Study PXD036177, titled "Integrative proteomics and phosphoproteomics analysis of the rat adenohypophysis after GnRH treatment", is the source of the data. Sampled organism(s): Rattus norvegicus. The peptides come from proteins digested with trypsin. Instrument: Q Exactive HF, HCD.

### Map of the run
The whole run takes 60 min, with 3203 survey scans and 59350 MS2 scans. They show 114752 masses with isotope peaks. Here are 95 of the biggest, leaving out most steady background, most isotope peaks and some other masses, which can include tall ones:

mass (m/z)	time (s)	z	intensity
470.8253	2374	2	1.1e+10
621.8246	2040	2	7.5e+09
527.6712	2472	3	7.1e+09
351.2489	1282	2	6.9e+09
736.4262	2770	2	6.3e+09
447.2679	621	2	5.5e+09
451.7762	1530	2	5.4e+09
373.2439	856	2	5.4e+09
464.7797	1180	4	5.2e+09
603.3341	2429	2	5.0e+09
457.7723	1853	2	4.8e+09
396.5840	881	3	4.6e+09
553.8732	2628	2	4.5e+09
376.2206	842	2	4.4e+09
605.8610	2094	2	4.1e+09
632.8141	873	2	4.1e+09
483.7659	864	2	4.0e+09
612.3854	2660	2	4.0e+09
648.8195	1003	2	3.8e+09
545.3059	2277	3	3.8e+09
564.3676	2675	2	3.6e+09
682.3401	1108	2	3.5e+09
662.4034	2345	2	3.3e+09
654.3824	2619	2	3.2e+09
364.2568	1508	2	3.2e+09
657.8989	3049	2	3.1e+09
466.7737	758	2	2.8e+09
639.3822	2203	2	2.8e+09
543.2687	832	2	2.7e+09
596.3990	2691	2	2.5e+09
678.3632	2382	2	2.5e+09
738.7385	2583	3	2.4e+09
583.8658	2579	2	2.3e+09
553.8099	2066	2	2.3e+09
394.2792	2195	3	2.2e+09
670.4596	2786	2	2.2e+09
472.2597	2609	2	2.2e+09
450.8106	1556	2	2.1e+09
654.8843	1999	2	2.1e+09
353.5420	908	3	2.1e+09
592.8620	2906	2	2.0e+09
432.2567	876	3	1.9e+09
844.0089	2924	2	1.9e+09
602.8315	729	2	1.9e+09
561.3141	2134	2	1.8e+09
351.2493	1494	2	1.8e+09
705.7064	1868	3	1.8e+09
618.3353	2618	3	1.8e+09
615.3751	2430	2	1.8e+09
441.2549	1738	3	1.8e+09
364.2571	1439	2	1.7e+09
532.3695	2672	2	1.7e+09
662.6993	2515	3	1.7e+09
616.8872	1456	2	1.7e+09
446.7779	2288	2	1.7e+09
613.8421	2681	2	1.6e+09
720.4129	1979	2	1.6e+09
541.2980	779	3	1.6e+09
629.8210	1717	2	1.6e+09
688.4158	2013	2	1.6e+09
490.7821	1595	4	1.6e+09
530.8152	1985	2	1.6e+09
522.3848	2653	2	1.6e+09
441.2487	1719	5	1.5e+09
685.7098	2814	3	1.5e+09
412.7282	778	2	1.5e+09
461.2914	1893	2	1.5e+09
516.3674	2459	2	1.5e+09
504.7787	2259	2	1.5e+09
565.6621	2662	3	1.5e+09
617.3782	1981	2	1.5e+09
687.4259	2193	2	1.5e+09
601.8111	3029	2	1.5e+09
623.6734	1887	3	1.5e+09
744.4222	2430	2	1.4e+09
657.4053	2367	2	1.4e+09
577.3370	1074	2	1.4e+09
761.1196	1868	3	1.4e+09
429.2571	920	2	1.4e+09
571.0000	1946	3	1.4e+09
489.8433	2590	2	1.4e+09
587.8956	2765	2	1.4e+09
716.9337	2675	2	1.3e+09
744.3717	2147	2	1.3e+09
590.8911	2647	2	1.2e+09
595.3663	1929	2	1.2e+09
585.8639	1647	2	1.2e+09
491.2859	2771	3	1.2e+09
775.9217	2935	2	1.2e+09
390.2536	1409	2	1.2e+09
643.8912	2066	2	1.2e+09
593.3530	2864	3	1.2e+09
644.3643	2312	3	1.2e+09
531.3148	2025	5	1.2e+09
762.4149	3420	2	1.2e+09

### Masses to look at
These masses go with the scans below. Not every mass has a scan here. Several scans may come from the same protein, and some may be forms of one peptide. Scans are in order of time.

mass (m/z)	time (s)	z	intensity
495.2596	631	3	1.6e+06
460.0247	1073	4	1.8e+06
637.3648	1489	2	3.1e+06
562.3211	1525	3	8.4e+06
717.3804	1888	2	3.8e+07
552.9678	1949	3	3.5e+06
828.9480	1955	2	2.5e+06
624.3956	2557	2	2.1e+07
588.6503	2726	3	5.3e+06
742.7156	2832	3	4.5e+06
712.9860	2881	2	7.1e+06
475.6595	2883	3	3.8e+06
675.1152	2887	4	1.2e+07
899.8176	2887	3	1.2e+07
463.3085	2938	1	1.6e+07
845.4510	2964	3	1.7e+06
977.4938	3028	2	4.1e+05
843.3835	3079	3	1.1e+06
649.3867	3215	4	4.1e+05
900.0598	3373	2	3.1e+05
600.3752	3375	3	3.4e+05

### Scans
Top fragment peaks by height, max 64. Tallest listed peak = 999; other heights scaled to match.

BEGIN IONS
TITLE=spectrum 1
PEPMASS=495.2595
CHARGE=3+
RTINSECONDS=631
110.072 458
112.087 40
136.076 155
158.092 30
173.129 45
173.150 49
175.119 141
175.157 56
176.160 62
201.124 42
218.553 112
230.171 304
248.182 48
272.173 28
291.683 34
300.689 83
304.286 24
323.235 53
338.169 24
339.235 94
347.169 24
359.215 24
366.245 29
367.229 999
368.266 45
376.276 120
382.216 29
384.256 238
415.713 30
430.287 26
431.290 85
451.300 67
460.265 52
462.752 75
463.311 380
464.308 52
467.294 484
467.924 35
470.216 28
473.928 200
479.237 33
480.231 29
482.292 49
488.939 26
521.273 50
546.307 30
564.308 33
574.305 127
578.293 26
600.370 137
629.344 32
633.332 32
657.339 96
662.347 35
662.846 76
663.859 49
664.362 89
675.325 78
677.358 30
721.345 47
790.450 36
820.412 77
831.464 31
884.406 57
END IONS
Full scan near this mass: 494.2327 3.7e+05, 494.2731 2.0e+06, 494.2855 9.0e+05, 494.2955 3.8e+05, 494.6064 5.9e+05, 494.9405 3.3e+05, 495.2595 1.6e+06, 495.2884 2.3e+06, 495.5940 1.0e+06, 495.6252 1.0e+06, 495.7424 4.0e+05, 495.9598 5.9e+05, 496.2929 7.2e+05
Leading candidate: (tmt)-TENM(ox)YHSK(tmt)
Estimated confidence: 0.99
What each peak is: y1 at 376.276; y2 at 463.311; y3 at 600.370; y3(2+) at 300.689; y4(2+) at 382.216; b2 at 460.265; b3 at 574.305; b4 at 721.345; b5 at 884.406; y3-18(2+) at 291.683; b4-64 at 657.339; b5-64 at 820.412; a3 at 546.307; precursor-64(3+) at 473.928; Imm-H at 110.072; Imm-Y at 136.076; cleaved tag at 230.171

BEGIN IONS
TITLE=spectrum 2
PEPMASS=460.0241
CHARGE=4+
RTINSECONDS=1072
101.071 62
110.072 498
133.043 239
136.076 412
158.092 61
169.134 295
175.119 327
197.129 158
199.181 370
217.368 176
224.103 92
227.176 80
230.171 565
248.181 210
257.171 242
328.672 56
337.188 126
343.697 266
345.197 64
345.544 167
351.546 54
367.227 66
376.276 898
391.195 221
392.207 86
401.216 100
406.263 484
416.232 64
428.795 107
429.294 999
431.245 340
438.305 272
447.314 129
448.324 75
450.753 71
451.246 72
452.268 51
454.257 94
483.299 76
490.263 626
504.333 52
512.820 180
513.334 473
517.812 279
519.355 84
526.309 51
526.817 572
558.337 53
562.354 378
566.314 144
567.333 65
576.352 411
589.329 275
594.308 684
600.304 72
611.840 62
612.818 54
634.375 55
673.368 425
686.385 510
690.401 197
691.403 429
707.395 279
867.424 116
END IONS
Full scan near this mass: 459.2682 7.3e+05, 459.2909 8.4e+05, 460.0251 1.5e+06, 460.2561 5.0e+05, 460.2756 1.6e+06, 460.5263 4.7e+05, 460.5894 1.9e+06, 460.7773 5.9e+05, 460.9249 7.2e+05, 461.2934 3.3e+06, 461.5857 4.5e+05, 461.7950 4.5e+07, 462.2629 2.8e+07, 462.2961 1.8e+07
Leading candidate: (tmt)-HSK(tmt)PGSVPVVSER
Estimated confidence: 0.99
What each peak is: y1 at 175.119; y3 at 391.195; y4 at 490.263; y5 at 589.329; y6 at 686.385; y6(2+) at 343.697; b1 at 367.227; b2 at 454.257; b3(2+) at 406.263; b5(2+) at 483.299; b6(2+) at 526.817; b6(3+) at 351.546; b7(2+) at 576.352; y1-17 at 158.092; b6-18(2+) at 517.812; Imm-H at 110.072; cleaved tag at 230.171
Looks chimeric with: (tmt)-SNYIC(cam)HK(tmt) [z=3] - y1 at 376.276; b2 at 431.245; y2 at 513.334; b3 at 594.308; y3 at 673.368; b4 at 707.395; b5 at 867.424

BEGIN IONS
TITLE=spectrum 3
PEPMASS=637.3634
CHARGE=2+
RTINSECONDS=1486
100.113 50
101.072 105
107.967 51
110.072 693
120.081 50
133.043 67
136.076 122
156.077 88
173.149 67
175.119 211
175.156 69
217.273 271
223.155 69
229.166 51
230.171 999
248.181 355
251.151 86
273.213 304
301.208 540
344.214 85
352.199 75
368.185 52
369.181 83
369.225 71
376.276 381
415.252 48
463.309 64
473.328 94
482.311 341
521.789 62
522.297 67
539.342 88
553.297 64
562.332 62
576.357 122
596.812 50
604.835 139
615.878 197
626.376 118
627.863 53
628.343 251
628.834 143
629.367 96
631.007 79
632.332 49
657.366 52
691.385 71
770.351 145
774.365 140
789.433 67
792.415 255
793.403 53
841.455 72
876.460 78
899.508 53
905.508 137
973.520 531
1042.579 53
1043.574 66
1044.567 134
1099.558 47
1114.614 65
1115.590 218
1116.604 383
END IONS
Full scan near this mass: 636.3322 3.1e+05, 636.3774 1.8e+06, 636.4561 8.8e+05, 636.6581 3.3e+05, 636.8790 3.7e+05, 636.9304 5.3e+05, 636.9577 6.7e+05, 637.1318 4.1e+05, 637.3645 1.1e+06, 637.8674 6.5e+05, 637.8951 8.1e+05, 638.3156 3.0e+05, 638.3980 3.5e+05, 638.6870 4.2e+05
Leading candidate: (tmt)-APSYSYK(tmt)
Estimated confidence: 0.99
What each peak is: y1 at 376.276; y2 at 539.342; y3 at 626.376; y4 at 789.433; y5 at 876.460; y6 at 973.520; b1 at 301.208; a1 at 273.213; Imm-Y at 136.076; cleaved tag at 230.171

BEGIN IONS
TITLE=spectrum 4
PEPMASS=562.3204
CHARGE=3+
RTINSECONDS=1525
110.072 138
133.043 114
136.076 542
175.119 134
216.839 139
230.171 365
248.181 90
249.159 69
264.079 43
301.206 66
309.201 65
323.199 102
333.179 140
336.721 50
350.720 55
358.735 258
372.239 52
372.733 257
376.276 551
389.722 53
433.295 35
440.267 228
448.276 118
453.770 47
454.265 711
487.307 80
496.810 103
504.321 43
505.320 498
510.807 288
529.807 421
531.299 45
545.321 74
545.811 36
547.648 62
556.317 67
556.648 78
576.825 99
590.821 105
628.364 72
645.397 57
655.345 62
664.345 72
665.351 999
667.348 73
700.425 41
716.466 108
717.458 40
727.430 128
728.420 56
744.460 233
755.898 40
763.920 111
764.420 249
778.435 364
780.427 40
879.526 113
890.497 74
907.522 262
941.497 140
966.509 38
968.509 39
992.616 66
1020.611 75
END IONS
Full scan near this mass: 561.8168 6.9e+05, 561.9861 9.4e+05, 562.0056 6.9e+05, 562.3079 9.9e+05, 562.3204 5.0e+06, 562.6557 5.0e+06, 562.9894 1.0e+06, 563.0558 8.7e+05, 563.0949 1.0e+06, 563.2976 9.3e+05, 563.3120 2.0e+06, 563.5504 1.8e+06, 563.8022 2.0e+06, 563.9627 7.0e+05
Leading candidate: (tmt)-RGTTVYLC(cam)EK(tmt)
Estimated confidence: 0.99
What each peak is: y1 at 376.276; y2 at 505.320; y3 at 665.351; y3(2+) at 333.179; y4 at 778.435; y4(2+) at 389.722; y5 at 941.497; b4(2+) at 323.199; b5 at 744.460; b5(2+) at 372.733; b6 at 907.522; b6(2+) at 454.265; b7 at 1020.611; b7(2+) at 510.807; b8(2+) at 590.821; b9(2+) at 655.345; y2-18 at 487.307; b4-17 at 628.364; b5-17 at 727.430; b6-17 at 890.497; a5 at 716.466; a6 at 879.526; a7 at 992.616; precursor-18(3+) at 556.317; precursor-17(3+) at 556.648; Imm-C(cam) at 133.043; Imm-Y at 136.076; cleaved tag at 230.171

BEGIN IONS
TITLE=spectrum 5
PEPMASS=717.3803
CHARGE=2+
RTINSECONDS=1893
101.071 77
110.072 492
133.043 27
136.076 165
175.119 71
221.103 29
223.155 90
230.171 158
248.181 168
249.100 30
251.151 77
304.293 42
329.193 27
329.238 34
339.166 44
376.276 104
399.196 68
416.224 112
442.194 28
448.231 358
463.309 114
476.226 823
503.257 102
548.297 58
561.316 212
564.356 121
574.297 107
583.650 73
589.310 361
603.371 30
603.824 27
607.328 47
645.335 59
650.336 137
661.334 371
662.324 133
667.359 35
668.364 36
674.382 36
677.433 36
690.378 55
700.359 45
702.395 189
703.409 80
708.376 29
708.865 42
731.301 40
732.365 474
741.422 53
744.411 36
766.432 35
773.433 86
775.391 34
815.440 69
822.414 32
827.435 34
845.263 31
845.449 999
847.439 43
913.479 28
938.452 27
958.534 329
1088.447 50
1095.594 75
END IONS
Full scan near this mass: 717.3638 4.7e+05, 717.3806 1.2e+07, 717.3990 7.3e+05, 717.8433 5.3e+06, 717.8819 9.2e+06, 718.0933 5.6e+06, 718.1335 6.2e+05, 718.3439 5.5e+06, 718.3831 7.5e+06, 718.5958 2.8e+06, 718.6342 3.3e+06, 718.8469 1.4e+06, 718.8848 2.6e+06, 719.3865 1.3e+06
Leading candidate: not identified

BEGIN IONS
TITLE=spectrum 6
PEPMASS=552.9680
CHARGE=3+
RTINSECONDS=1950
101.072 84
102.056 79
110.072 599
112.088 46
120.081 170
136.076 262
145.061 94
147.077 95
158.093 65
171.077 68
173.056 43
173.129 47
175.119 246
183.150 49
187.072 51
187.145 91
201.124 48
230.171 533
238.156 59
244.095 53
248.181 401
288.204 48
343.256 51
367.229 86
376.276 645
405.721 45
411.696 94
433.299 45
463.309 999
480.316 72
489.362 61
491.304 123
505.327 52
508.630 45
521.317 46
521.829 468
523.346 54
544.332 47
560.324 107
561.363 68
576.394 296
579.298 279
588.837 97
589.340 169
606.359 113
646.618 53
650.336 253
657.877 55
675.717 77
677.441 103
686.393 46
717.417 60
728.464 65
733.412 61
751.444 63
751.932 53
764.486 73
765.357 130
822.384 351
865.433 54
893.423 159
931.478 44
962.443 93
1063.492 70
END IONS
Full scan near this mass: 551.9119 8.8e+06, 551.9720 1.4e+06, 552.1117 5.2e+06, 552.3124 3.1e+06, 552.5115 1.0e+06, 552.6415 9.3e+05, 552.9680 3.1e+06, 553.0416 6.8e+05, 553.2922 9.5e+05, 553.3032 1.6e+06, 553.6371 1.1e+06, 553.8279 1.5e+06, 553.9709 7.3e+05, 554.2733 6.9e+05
Leading candidate: (tmt)-SFDAN(deam)GASTLSK(tmt)
Estimated confidence: 0.99
What each peak is: y1 at 376.276; y2 at 463.309; y3 at 576.394; y4 at 677.441; b3 at 579.298; b4 at 650.336; b5 at 765.357; b6 at 822.384; b7 at 893.423; b8-18 at 962.443; b9-18 at 1063.492; a7 at 865.433; internal-AN(deam)G at 244.095; Imm-F at 120.081; cleaved tag at 230.171

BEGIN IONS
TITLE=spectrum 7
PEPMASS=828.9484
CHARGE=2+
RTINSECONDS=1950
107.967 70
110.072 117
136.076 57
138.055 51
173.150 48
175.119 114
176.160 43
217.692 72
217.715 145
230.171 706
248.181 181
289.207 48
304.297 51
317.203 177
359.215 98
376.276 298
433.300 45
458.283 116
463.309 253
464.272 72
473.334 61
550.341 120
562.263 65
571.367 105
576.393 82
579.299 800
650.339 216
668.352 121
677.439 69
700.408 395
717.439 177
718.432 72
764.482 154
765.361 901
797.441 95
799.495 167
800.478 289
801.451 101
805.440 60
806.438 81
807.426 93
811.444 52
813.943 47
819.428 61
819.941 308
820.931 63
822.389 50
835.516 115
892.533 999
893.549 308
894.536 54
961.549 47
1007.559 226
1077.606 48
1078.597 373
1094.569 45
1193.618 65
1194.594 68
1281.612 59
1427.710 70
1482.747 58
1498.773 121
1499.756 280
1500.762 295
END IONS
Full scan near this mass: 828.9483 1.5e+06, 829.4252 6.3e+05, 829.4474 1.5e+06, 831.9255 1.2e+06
Same neutral mass as scan 6, at another charge and at about the same time. The peaks in common include scan 6's b3, b4, b5, b6, y1, y2, y3 and y4.
Leading candidate: (tmt)-SFDAN(deam)GASTLSK(tmt)
Estimated confidence: 0.99
What each peak is: y1 at 376.276; y2 at 463.309; y3 at 576.393; y4 at 677.439; y5 at 764.482; y6 at 835.516; y7 at 892.533; y8 at 1007.559; y9 at 1078.597; y10 at 1193.618; b1 at 317.203; b2 at 464.272; b3 at 579.299; b4 at 650.339; b5 at 765.361; b6 at 822.389; b10 at 1194.594; b11 at 1281.612; a1 at 289.207; precursor-18(2+) at 819.941; cleaved tag at 230.171

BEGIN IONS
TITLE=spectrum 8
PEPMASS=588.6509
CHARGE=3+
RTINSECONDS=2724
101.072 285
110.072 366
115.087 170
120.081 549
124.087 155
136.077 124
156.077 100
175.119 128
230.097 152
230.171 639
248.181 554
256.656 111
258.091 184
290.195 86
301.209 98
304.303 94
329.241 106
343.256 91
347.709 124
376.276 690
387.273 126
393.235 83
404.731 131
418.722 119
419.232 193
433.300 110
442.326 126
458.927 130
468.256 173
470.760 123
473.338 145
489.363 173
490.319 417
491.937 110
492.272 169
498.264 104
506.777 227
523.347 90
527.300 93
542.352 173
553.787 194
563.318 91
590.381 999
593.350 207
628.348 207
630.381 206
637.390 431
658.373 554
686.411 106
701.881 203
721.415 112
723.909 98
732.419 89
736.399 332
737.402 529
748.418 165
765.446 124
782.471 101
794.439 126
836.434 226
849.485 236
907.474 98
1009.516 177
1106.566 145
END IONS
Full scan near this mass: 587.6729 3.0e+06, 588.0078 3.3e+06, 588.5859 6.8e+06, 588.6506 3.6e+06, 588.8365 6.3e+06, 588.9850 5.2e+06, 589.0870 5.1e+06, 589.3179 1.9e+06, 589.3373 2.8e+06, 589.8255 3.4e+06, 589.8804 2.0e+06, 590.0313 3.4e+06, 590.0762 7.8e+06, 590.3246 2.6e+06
Leading candidate: (tmt)-AQTGAPC(cam)LSFDIVR
Estimated confidence: 0.99
What each peak is: y1 at 175.119; y3 at 387.273; y6 at 736.399; y7 at 849.485; y8 at 1009.516; y9 at 1106.566; y9(2+) at 553.787; b1 at 301.209; b5 at 658.373; a5 at 630.381; Imm-Q at 101.072; Imm-F at 120.081; cleaved tag at 230.171

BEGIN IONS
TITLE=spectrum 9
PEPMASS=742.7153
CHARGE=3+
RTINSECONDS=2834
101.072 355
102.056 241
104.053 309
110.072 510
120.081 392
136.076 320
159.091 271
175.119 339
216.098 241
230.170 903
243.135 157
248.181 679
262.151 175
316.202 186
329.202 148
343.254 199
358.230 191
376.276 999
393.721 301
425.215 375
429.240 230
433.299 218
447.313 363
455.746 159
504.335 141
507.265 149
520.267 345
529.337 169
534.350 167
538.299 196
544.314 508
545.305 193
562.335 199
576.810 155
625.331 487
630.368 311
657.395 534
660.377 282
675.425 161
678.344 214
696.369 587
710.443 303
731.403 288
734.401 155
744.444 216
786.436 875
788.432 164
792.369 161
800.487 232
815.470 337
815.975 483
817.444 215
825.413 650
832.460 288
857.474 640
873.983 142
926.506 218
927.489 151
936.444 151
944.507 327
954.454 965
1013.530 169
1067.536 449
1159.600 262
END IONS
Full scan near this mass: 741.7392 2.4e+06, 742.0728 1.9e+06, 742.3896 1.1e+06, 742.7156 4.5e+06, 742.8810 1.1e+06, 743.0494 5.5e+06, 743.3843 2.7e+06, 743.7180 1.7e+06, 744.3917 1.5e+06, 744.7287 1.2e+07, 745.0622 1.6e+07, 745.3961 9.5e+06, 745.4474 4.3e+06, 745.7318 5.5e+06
Leading candidate: (tmt)-QWLEASSQLEEASIYSR
Estimated confidence: 0.99
What each peak is: y1 at 175.119; y2 at 262.151; y3 at 425.215; y4 at 538.299; y5 at 625.331; y6 at 696.369; y7 at 825.413; y8 at 954.454; y9 at 1067.536; b1 at 358.230; b2 at 544.314; b3 at 657.395; b4 at 786.436; b5 at 857.474; b6 at 944.507; b8 at 1159.600; y8-18 at 936.444; b7-18 at 1013.530; internal-SQ at 216.098; internal-LE at 243.135; Imm-Q at 101.072; Imm-E at 102.056; Imm-Y at 136.076; Imm-W at 159.091; cleaved tag at 230.170

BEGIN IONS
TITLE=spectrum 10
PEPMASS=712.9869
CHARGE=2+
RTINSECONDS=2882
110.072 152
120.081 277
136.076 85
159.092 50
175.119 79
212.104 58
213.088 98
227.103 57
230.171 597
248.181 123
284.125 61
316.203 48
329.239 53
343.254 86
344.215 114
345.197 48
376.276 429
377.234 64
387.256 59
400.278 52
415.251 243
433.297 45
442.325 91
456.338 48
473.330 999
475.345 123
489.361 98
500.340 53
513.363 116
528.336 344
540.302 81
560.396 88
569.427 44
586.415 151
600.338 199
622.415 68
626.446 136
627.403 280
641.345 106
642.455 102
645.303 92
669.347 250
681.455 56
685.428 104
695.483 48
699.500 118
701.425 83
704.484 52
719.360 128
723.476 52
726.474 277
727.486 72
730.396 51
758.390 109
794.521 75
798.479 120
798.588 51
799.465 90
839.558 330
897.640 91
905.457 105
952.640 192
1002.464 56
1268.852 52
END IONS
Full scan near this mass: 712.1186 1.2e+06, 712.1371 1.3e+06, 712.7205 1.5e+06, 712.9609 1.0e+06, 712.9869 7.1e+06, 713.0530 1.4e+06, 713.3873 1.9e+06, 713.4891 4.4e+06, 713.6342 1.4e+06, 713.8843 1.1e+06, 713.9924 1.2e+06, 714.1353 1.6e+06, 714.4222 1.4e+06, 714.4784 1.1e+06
Leading candidate: (tmt)-NAIVVLIPK(tmt)
Estimated confidence: 0.99
What each peak is: y1 at 376.276; y2 at 473.330; y3 at 586.415; y4 at 699.500; y6 at 897.640; b1 at 344.215; b2 at 415.251; b3 at 528.336; b4 at 627.403; b5 at 726.474; b6 at 839.558; b7 at 952.640; a2 at 387.256; a3 at 500.340; cleaved tag at 230.171

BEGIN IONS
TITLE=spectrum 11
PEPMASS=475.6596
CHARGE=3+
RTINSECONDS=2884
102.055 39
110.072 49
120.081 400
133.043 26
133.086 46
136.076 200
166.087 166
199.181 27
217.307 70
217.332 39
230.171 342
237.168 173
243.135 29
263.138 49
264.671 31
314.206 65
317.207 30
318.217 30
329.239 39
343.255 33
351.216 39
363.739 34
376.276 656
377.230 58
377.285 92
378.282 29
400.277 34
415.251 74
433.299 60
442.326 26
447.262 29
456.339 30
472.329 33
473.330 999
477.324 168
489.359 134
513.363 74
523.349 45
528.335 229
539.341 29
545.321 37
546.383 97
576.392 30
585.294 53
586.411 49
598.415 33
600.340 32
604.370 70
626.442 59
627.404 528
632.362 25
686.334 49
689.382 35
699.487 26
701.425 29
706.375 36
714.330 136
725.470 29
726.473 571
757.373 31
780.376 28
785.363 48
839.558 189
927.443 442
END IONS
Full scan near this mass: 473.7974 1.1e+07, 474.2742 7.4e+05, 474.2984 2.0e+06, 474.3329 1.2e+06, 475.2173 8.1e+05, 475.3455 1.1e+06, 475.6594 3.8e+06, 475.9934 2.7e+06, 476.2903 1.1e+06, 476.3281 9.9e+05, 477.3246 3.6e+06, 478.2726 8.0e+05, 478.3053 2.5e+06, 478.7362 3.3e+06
The same neutral mass as scan 10, in a different charge state and at about the same time. Recurring here: that scan's b2, b3, b4, b5, b6, y1, y2 and y3.
Leading candidate: (tmt)-NAIVVLIPK(tmt)
Estimated confidence: 0.99
What each peak is: y1 at 376.276; y2 at 473.330; y2(2+) at 237.168; y3 at 586.411; b2 at 415.251; b3 at 528.335; b4 at 627.404; b5 at 726.473; b6 at 839.558; cleaved tag at 230.171

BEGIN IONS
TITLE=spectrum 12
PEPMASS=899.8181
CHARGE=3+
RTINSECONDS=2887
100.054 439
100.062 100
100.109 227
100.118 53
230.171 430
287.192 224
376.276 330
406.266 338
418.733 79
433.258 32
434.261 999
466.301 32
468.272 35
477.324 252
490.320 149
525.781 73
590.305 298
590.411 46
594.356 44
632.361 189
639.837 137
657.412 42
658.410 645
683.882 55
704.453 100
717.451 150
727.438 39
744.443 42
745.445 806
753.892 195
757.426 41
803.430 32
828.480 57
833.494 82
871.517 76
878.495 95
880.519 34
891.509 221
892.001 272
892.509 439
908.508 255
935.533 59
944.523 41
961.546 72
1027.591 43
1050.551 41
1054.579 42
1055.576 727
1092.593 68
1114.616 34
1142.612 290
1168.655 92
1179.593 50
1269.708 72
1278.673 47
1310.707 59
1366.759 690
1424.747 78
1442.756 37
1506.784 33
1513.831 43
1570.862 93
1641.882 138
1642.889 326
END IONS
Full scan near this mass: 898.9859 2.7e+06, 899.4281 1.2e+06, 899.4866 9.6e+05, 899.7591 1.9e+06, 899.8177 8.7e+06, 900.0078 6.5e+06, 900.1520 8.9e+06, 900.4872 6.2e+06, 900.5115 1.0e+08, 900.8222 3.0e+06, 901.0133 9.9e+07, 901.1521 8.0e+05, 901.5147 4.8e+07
Leading candidate: (tmt)-HVQNQVDEVIDVMQENITK(tmt)
Estimated confidence: 0.99
What each peak is: y1 at 376.276; y2 at 477.324; y3 at 590.411; y4 at 704.453; y5 at 833.494; y6 at 961.546; y7 at 1092.593; b2 at 466.301; b3 at 594.356; b5(2+) at 418.733; b6 at 935.533; b6(2+) at 468.272; b7 at 1050.551; b7(2+) at 525.781; b8 at 1179.593; b8(2+) at 590.305; b9 at 1278.673; b9(2+) at 639.837; b11 at 1506.784; b11(2+) at 753.892; b12(2+) at 803.430; y3-17(2+) at 287.192; y6-17 at 944.523; cleaved tag at 230.171

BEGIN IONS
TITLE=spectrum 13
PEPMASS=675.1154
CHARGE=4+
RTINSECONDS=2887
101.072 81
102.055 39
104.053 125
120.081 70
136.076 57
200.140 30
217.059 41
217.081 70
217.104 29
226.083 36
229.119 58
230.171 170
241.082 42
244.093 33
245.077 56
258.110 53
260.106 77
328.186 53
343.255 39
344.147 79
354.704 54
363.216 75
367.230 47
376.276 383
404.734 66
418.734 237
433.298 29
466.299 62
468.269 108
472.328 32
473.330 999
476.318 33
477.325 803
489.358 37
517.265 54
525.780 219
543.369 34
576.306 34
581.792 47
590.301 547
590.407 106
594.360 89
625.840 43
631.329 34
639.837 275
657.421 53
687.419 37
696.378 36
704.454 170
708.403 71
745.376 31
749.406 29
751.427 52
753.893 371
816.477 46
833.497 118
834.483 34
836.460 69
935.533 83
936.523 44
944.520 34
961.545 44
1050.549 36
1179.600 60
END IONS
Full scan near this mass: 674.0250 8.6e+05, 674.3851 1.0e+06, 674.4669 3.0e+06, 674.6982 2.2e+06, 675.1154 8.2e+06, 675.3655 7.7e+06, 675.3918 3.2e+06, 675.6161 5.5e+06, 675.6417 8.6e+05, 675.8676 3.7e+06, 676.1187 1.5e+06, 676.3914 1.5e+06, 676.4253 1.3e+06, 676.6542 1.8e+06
Same neutral mass as scan 12, at another charge and at about the same time. Recurring here: that scan's b9(2+), b11(2+), y1, y2, y3, y4, y5 and y6.
Leading candidate: (tmt)-HVQNQVDEVIDVMQENITK(tmt)
Estimated confidence: 0.99
What each peak is: y1 at 376.276; y2 at 477.325; y3 at 590.407; y4 at 704.454; y5 at 833.497; y6 at 961.545; b1 at 367.230; b2 at 466.299; b3 at 594.360; b4 at 708.403; b4(2+) at 354.704; b5 at 836.460; b5(2+) at 418.734; b6 at 935.533; b6(2+) at 468.269; b7 at 1050.549; b7(2+) at 525.780; b8 at 1179.600; b8(2+) at 590.301; b9(2+) at 639.837; b10(2+) at 696.378; b11(2+) at 753.893; y4-17 at 687.419; y5-17 at 816.477; y6-17 at 944.520; b7-17(2+) at 517.265; b8-17(2+) at 581.792; b9-17(2+) at 631.329; b11-17(2+) at 745.376; internal-DE-28 at 217.081; internal-EN-18 at 226.083; internal-EV at 229.119; internal-EN at 244.093; internal-DE at 245.077; internal-QE at 258.110; internal-MQ at 260.106; internal-VID at 328.186; internal-VDE at 344.147; Imm-Q at 101.072; Imm-E at 102.055; Imm-M at 104.053; cleaved tag at 230.171

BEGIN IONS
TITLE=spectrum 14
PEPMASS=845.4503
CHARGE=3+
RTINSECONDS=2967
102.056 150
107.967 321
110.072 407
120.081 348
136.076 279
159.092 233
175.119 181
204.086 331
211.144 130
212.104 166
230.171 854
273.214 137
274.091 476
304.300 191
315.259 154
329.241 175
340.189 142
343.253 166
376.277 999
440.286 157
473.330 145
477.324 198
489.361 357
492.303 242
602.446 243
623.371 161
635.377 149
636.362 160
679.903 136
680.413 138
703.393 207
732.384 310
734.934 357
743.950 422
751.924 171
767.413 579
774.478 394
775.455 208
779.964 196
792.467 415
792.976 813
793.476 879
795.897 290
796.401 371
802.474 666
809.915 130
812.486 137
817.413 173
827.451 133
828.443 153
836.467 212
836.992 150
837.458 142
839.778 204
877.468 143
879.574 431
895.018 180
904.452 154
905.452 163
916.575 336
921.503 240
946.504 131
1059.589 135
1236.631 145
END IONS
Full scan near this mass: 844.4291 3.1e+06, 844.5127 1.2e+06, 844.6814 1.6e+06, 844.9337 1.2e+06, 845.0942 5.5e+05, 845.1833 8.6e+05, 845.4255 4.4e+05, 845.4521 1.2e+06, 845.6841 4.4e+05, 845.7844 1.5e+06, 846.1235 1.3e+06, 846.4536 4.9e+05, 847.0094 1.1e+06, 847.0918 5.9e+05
Leading candidate: (tmt)-LAFSC(cam)IWEMNHNAEILK(tmt)
Estimated confidence: 0.90
What each peak is: y1 at 376.277; y2 at 489.361; y3 at 602.446; y6 at 916.575; b1 at 343.253; b6 at 921.503; b8 at 1236.631; a1 at 315.259; precursor-17(3+) at 839.778; Imm-E at 102.056; Imm-H at 110.072; Imm-F at 120.081; Imm-W at 159.092; cleaved tag at 230.171

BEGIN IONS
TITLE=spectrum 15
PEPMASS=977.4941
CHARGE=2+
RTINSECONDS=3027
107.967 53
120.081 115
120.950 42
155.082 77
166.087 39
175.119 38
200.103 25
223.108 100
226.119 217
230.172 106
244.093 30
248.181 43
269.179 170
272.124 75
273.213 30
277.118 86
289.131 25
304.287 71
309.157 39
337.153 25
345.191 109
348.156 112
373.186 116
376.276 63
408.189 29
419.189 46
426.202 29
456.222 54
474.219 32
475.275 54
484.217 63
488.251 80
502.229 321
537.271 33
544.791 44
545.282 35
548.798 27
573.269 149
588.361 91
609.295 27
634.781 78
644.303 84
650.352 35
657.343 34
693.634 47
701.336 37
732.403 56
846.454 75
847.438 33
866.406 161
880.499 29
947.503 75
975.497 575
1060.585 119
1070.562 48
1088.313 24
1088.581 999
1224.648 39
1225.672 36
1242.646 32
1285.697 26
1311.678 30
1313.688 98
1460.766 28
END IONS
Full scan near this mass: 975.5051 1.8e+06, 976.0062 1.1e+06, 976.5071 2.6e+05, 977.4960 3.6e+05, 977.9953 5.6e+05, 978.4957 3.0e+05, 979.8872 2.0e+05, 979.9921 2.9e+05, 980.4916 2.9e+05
Leading candidate: (tmt)-SGTIGSNELPGAFEAAGF
Estimated confidence: 0.99
What each peak is: y1 at 166.087; y2 at 223.108; y9 at 866.406; b3 at 475.275; b4 at 588.361; b6 at 732.403; b7 at 846.454; b8 at 975.497; b9 at 1088.581; b11 at 1242.646; b12 at 1313.688; b13 at 1460.766; b9-18 at 1070.562; b11-18 at 1224.648; a8 at 947.503; a9 at 1060.585; a12 at 1285.697; internal-PG at 155.082; internal-AAG at 200.103; internal-PGA at 226.119; internal-NE at 244.093; internal-EAA at 272.124; internal-FE at 277.118; internal-AFE at 348.156; internal-PGAF at 373.186; internal-PGAFE at 502.229; internal-PGAFEA at 573.269; Imm-F at 120.081; cleaved tag at 230.172

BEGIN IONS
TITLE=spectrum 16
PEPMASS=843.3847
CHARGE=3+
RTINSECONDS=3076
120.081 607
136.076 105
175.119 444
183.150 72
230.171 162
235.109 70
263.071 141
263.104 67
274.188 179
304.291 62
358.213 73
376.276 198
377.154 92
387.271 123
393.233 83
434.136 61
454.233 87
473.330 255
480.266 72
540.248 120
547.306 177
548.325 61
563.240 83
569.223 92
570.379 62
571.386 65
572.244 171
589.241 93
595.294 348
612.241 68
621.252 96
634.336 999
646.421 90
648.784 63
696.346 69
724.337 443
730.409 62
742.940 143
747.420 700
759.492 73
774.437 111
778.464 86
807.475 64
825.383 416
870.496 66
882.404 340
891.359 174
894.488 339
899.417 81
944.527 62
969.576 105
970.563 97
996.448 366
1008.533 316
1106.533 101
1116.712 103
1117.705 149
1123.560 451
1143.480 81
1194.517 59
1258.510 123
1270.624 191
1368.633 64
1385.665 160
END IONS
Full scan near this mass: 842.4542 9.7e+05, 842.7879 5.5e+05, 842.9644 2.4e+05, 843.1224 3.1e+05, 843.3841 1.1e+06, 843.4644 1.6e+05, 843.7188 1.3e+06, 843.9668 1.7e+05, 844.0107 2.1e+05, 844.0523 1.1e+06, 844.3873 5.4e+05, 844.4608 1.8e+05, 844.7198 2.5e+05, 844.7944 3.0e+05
Leading candidate: (tmt)-YSDETGNM(ox)DFDNFISC(cam)LVR
Estimated confidence: 0.99
What each peak is: y1 at 175.119; y2 at 274.188; y3 at 387.271; y4 at 547.306; y5 at 634.336; y6 at 747.420; y7 at 894.488; y8 at 1008.533; y9 at 1123.560; y10 at 1270.624; y11 at 1385.665; b1 at 393.233; b2 at 480.266; b3 at 595.294; b4 at 724.337; b5 at 825.383; b6 at 882.404; b7 at 996.448; b8 at 1143.480; b9 at 1258.510; y9-17 at 1106.533; y11-17 at 1368.633; b9-64 at 1194.517; a4 at 696.346; internal-DF-28 at 235.109; internal-M(ox)D at 263.071; internal-DF at 263.104; internal-GNM(ox)D at 434.136; Imm-F at 120.081; Imm-Y at 136.076; cleaved tag at 230.171

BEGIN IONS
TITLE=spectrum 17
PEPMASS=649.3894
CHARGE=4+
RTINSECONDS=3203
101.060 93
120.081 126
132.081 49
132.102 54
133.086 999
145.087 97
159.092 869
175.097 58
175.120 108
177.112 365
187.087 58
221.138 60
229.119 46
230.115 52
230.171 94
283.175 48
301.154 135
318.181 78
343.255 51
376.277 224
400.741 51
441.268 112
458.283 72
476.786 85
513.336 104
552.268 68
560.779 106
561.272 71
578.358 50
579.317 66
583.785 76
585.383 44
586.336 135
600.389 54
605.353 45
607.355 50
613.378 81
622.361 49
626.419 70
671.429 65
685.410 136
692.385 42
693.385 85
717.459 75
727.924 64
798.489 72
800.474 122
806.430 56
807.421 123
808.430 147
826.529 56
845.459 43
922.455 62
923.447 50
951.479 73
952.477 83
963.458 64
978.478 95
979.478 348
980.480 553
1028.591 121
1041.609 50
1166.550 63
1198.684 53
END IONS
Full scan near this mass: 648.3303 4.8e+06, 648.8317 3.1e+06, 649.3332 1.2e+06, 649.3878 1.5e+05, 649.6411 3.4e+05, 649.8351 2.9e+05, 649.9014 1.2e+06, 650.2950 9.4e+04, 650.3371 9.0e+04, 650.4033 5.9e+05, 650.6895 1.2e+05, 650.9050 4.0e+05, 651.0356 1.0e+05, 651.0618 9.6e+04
Leading candidate: (tmt)-INEVLTAAVTQASLQSIIHK(tmt)
Estimated confidence: 0.90
What each peak is: y1 at 376.277; y2 at 513.336; y3 at 626.419; y5 at 826.529; y9(2+) at 613.378; y11(2+) at 727.924; b1 at 343.255; b3 at 586.336; b4 at 685.410; b5 at 798.489; b8 at 1041.609; cleaved tag at 230.171

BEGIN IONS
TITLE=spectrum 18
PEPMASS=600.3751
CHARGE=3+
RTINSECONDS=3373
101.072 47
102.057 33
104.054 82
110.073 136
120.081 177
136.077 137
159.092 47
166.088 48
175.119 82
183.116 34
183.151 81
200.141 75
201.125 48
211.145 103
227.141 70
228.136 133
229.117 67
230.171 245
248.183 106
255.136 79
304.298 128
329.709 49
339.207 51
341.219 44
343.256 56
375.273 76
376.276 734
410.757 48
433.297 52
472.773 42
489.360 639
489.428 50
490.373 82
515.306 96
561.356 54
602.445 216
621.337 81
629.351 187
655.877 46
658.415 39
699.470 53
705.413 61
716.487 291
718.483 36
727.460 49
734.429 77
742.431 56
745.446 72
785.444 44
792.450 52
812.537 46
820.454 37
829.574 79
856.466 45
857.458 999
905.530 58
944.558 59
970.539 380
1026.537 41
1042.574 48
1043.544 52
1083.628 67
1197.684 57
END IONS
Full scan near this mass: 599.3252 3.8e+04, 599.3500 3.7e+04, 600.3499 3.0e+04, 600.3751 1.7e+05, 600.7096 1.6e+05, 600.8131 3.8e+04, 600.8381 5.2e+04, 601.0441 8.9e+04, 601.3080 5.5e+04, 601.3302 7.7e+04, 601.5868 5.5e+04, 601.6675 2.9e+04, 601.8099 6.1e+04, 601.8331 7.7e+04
Leading candidate: (tmt)-IGDNLDILNLLK(tmt)
Estimated confidence: 0.99
What each peak is: y1 at 376.276; y2 at 489.360; y3 at 602.445; y4 at 716.487; y5 at 829.574; b1 at 343.256; b3 at 515.306; b4 at 629.351; b5 at 742.431; b6 at 857.458; b7 at 970.539; b8 at 1083.628; b9 at 1197.684; y4-17 at 699.470; y5-17 at 812.537; internal-NL-28 at 200.141; internal-LD-28 at 201.125; internal-NL at 228.136; internal-LD at 229.117; internal-ILN at 341.219; cleaved tag at 230.171

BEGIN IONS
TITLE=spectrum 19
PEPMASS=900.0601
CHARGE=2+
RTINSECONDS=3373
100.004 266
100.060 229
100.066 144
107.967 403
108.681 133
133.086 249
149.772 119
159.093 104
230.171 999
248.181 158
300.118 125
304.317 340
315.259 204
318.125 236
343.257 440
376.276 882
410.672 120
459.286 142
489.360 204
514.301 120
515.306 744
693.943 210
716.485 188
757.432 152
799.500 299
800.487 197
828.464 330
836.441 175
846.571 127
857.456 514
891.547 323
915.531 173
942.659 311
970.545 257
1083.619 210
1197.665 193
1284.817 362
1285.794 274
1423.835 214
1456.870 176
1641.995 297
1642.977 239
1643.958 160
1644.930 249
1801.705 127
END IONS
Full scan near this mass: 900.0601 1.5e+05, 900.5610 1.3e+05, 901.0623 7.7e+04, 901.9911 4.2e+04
The same neutral mass as scan 18, in a different charge state and at about the same time. Recurring here: that scan's b3, b6, b7, b8, b9, y1, y2 and y4.
Leading candidate: (tmt)-IGDNLDILNLLK(tmt)
Estimated confidence: 0.99
What each peak is: y1 at 376.276; y2 at 489.360; y4 at 716.485; y6 at 942.659; y9 at 1284.817; y11 at 1456.870; b1 at 343.257; b3 at 515.306; b6 at 857.456; b7 at 970.545; b8 at 1083.619; b9 at 1197.665; b11 at 1423.835; a1 at 315.259; precursor-17(2+) at 891.547; cleaved tag at 230.171

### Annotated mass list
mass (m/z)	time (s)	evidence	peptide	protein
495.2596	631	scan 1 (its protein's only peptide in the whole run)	(tmt)-TENM(ox)YHSK(tmt)	Ap1s2 (rests on one peptide)
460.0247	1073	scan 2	(tmt)-HSK(tmt)PGSVPVVSER	Dcaf13
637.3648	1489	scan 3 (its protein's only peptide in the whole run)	(tmt)-APSYSYK(tmt)	Mcf2l (rests on one peptide)
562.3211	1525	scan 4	(tmt)-RGTTVYLC(cam)EK(tmt)	Dis3
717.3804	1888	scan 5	not assigned	-
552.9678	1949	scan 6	(tmt)-SFDAN(deam)GASTLSK(tmt)	Wac
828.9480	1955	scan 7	(tmt)-SFDAN(deam)GASTLSK(tmt)	Wac
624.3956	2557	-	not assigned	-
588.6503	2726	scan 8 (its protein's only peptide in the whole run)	(tmt)-AQTGAPC(cam)LSFDIVR	Grwd1 (rests on one peptide)
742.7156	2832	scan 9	(tmt)-QWLEASSQLEEASIYSR	Abhd16a
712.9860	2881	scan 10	(tmt)-NAIVVLIPK(tmt)	Dis3
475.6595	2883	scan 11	(tmt)-NAIVVLIPK(tmt)	Dis3
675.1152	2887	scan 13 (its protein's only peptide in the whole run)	(tmt)-HVQNQVDEVIDVMQENITK(tmt)	Vamp4 (rests on one peptide)
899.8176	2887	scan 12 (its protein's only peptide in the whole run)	(tmt)-HVQNQVDEVIDVMQENITK(tmt)	Vamp4 (rests on one peptide)
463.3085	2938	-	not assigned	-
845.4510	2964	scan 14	(tmt)-LAFSC(cam)IWEMNHNAEILK(tmt)	Dis3
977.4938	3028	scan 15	(tmt)-SGTIGSNELPGAFEAAGF	Capns1
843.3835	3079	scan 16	(tmt)-YSDETGNM(ox)DFDNFISC(cam)LVR	Capns1
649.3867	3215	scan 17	(tmt)-INEVLTAAVTQASLQSIIHK(tmt)	Wac
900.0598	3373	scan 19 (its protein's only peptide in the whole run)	(tmt)-IGDNLDILNLLK(tmt)	Uaca (rests on one peptide)
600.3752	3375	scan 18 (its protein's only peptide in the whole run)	(tmt)-IGDNLDILNLLK(tmt)	Uaca (rests on one peptide)

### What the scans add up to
- Scans 4, 10, 11 and 14: 3 peptides of DIS3 homolog, exosome endoribonuclease and 3'-5' exoribonuclease (Dis3, F7EPZ4). These scans cover residues 594-603, 626-642 and 926-934 of its 1026 residues.
- Scans 6, 7 and 17: 2 peptides of WW domain-containing adaptor with coiled-coil (Wac, A0ABZ3NNR9). These scans cover residues 279-290 and 386-405 of its 646 residues.
- Scans 15 and 16: 2 peptides of Calpain small subunit 1 (Capns1, Q64537). These scans cover residues 188-205 and 219-237 of its 270 residues.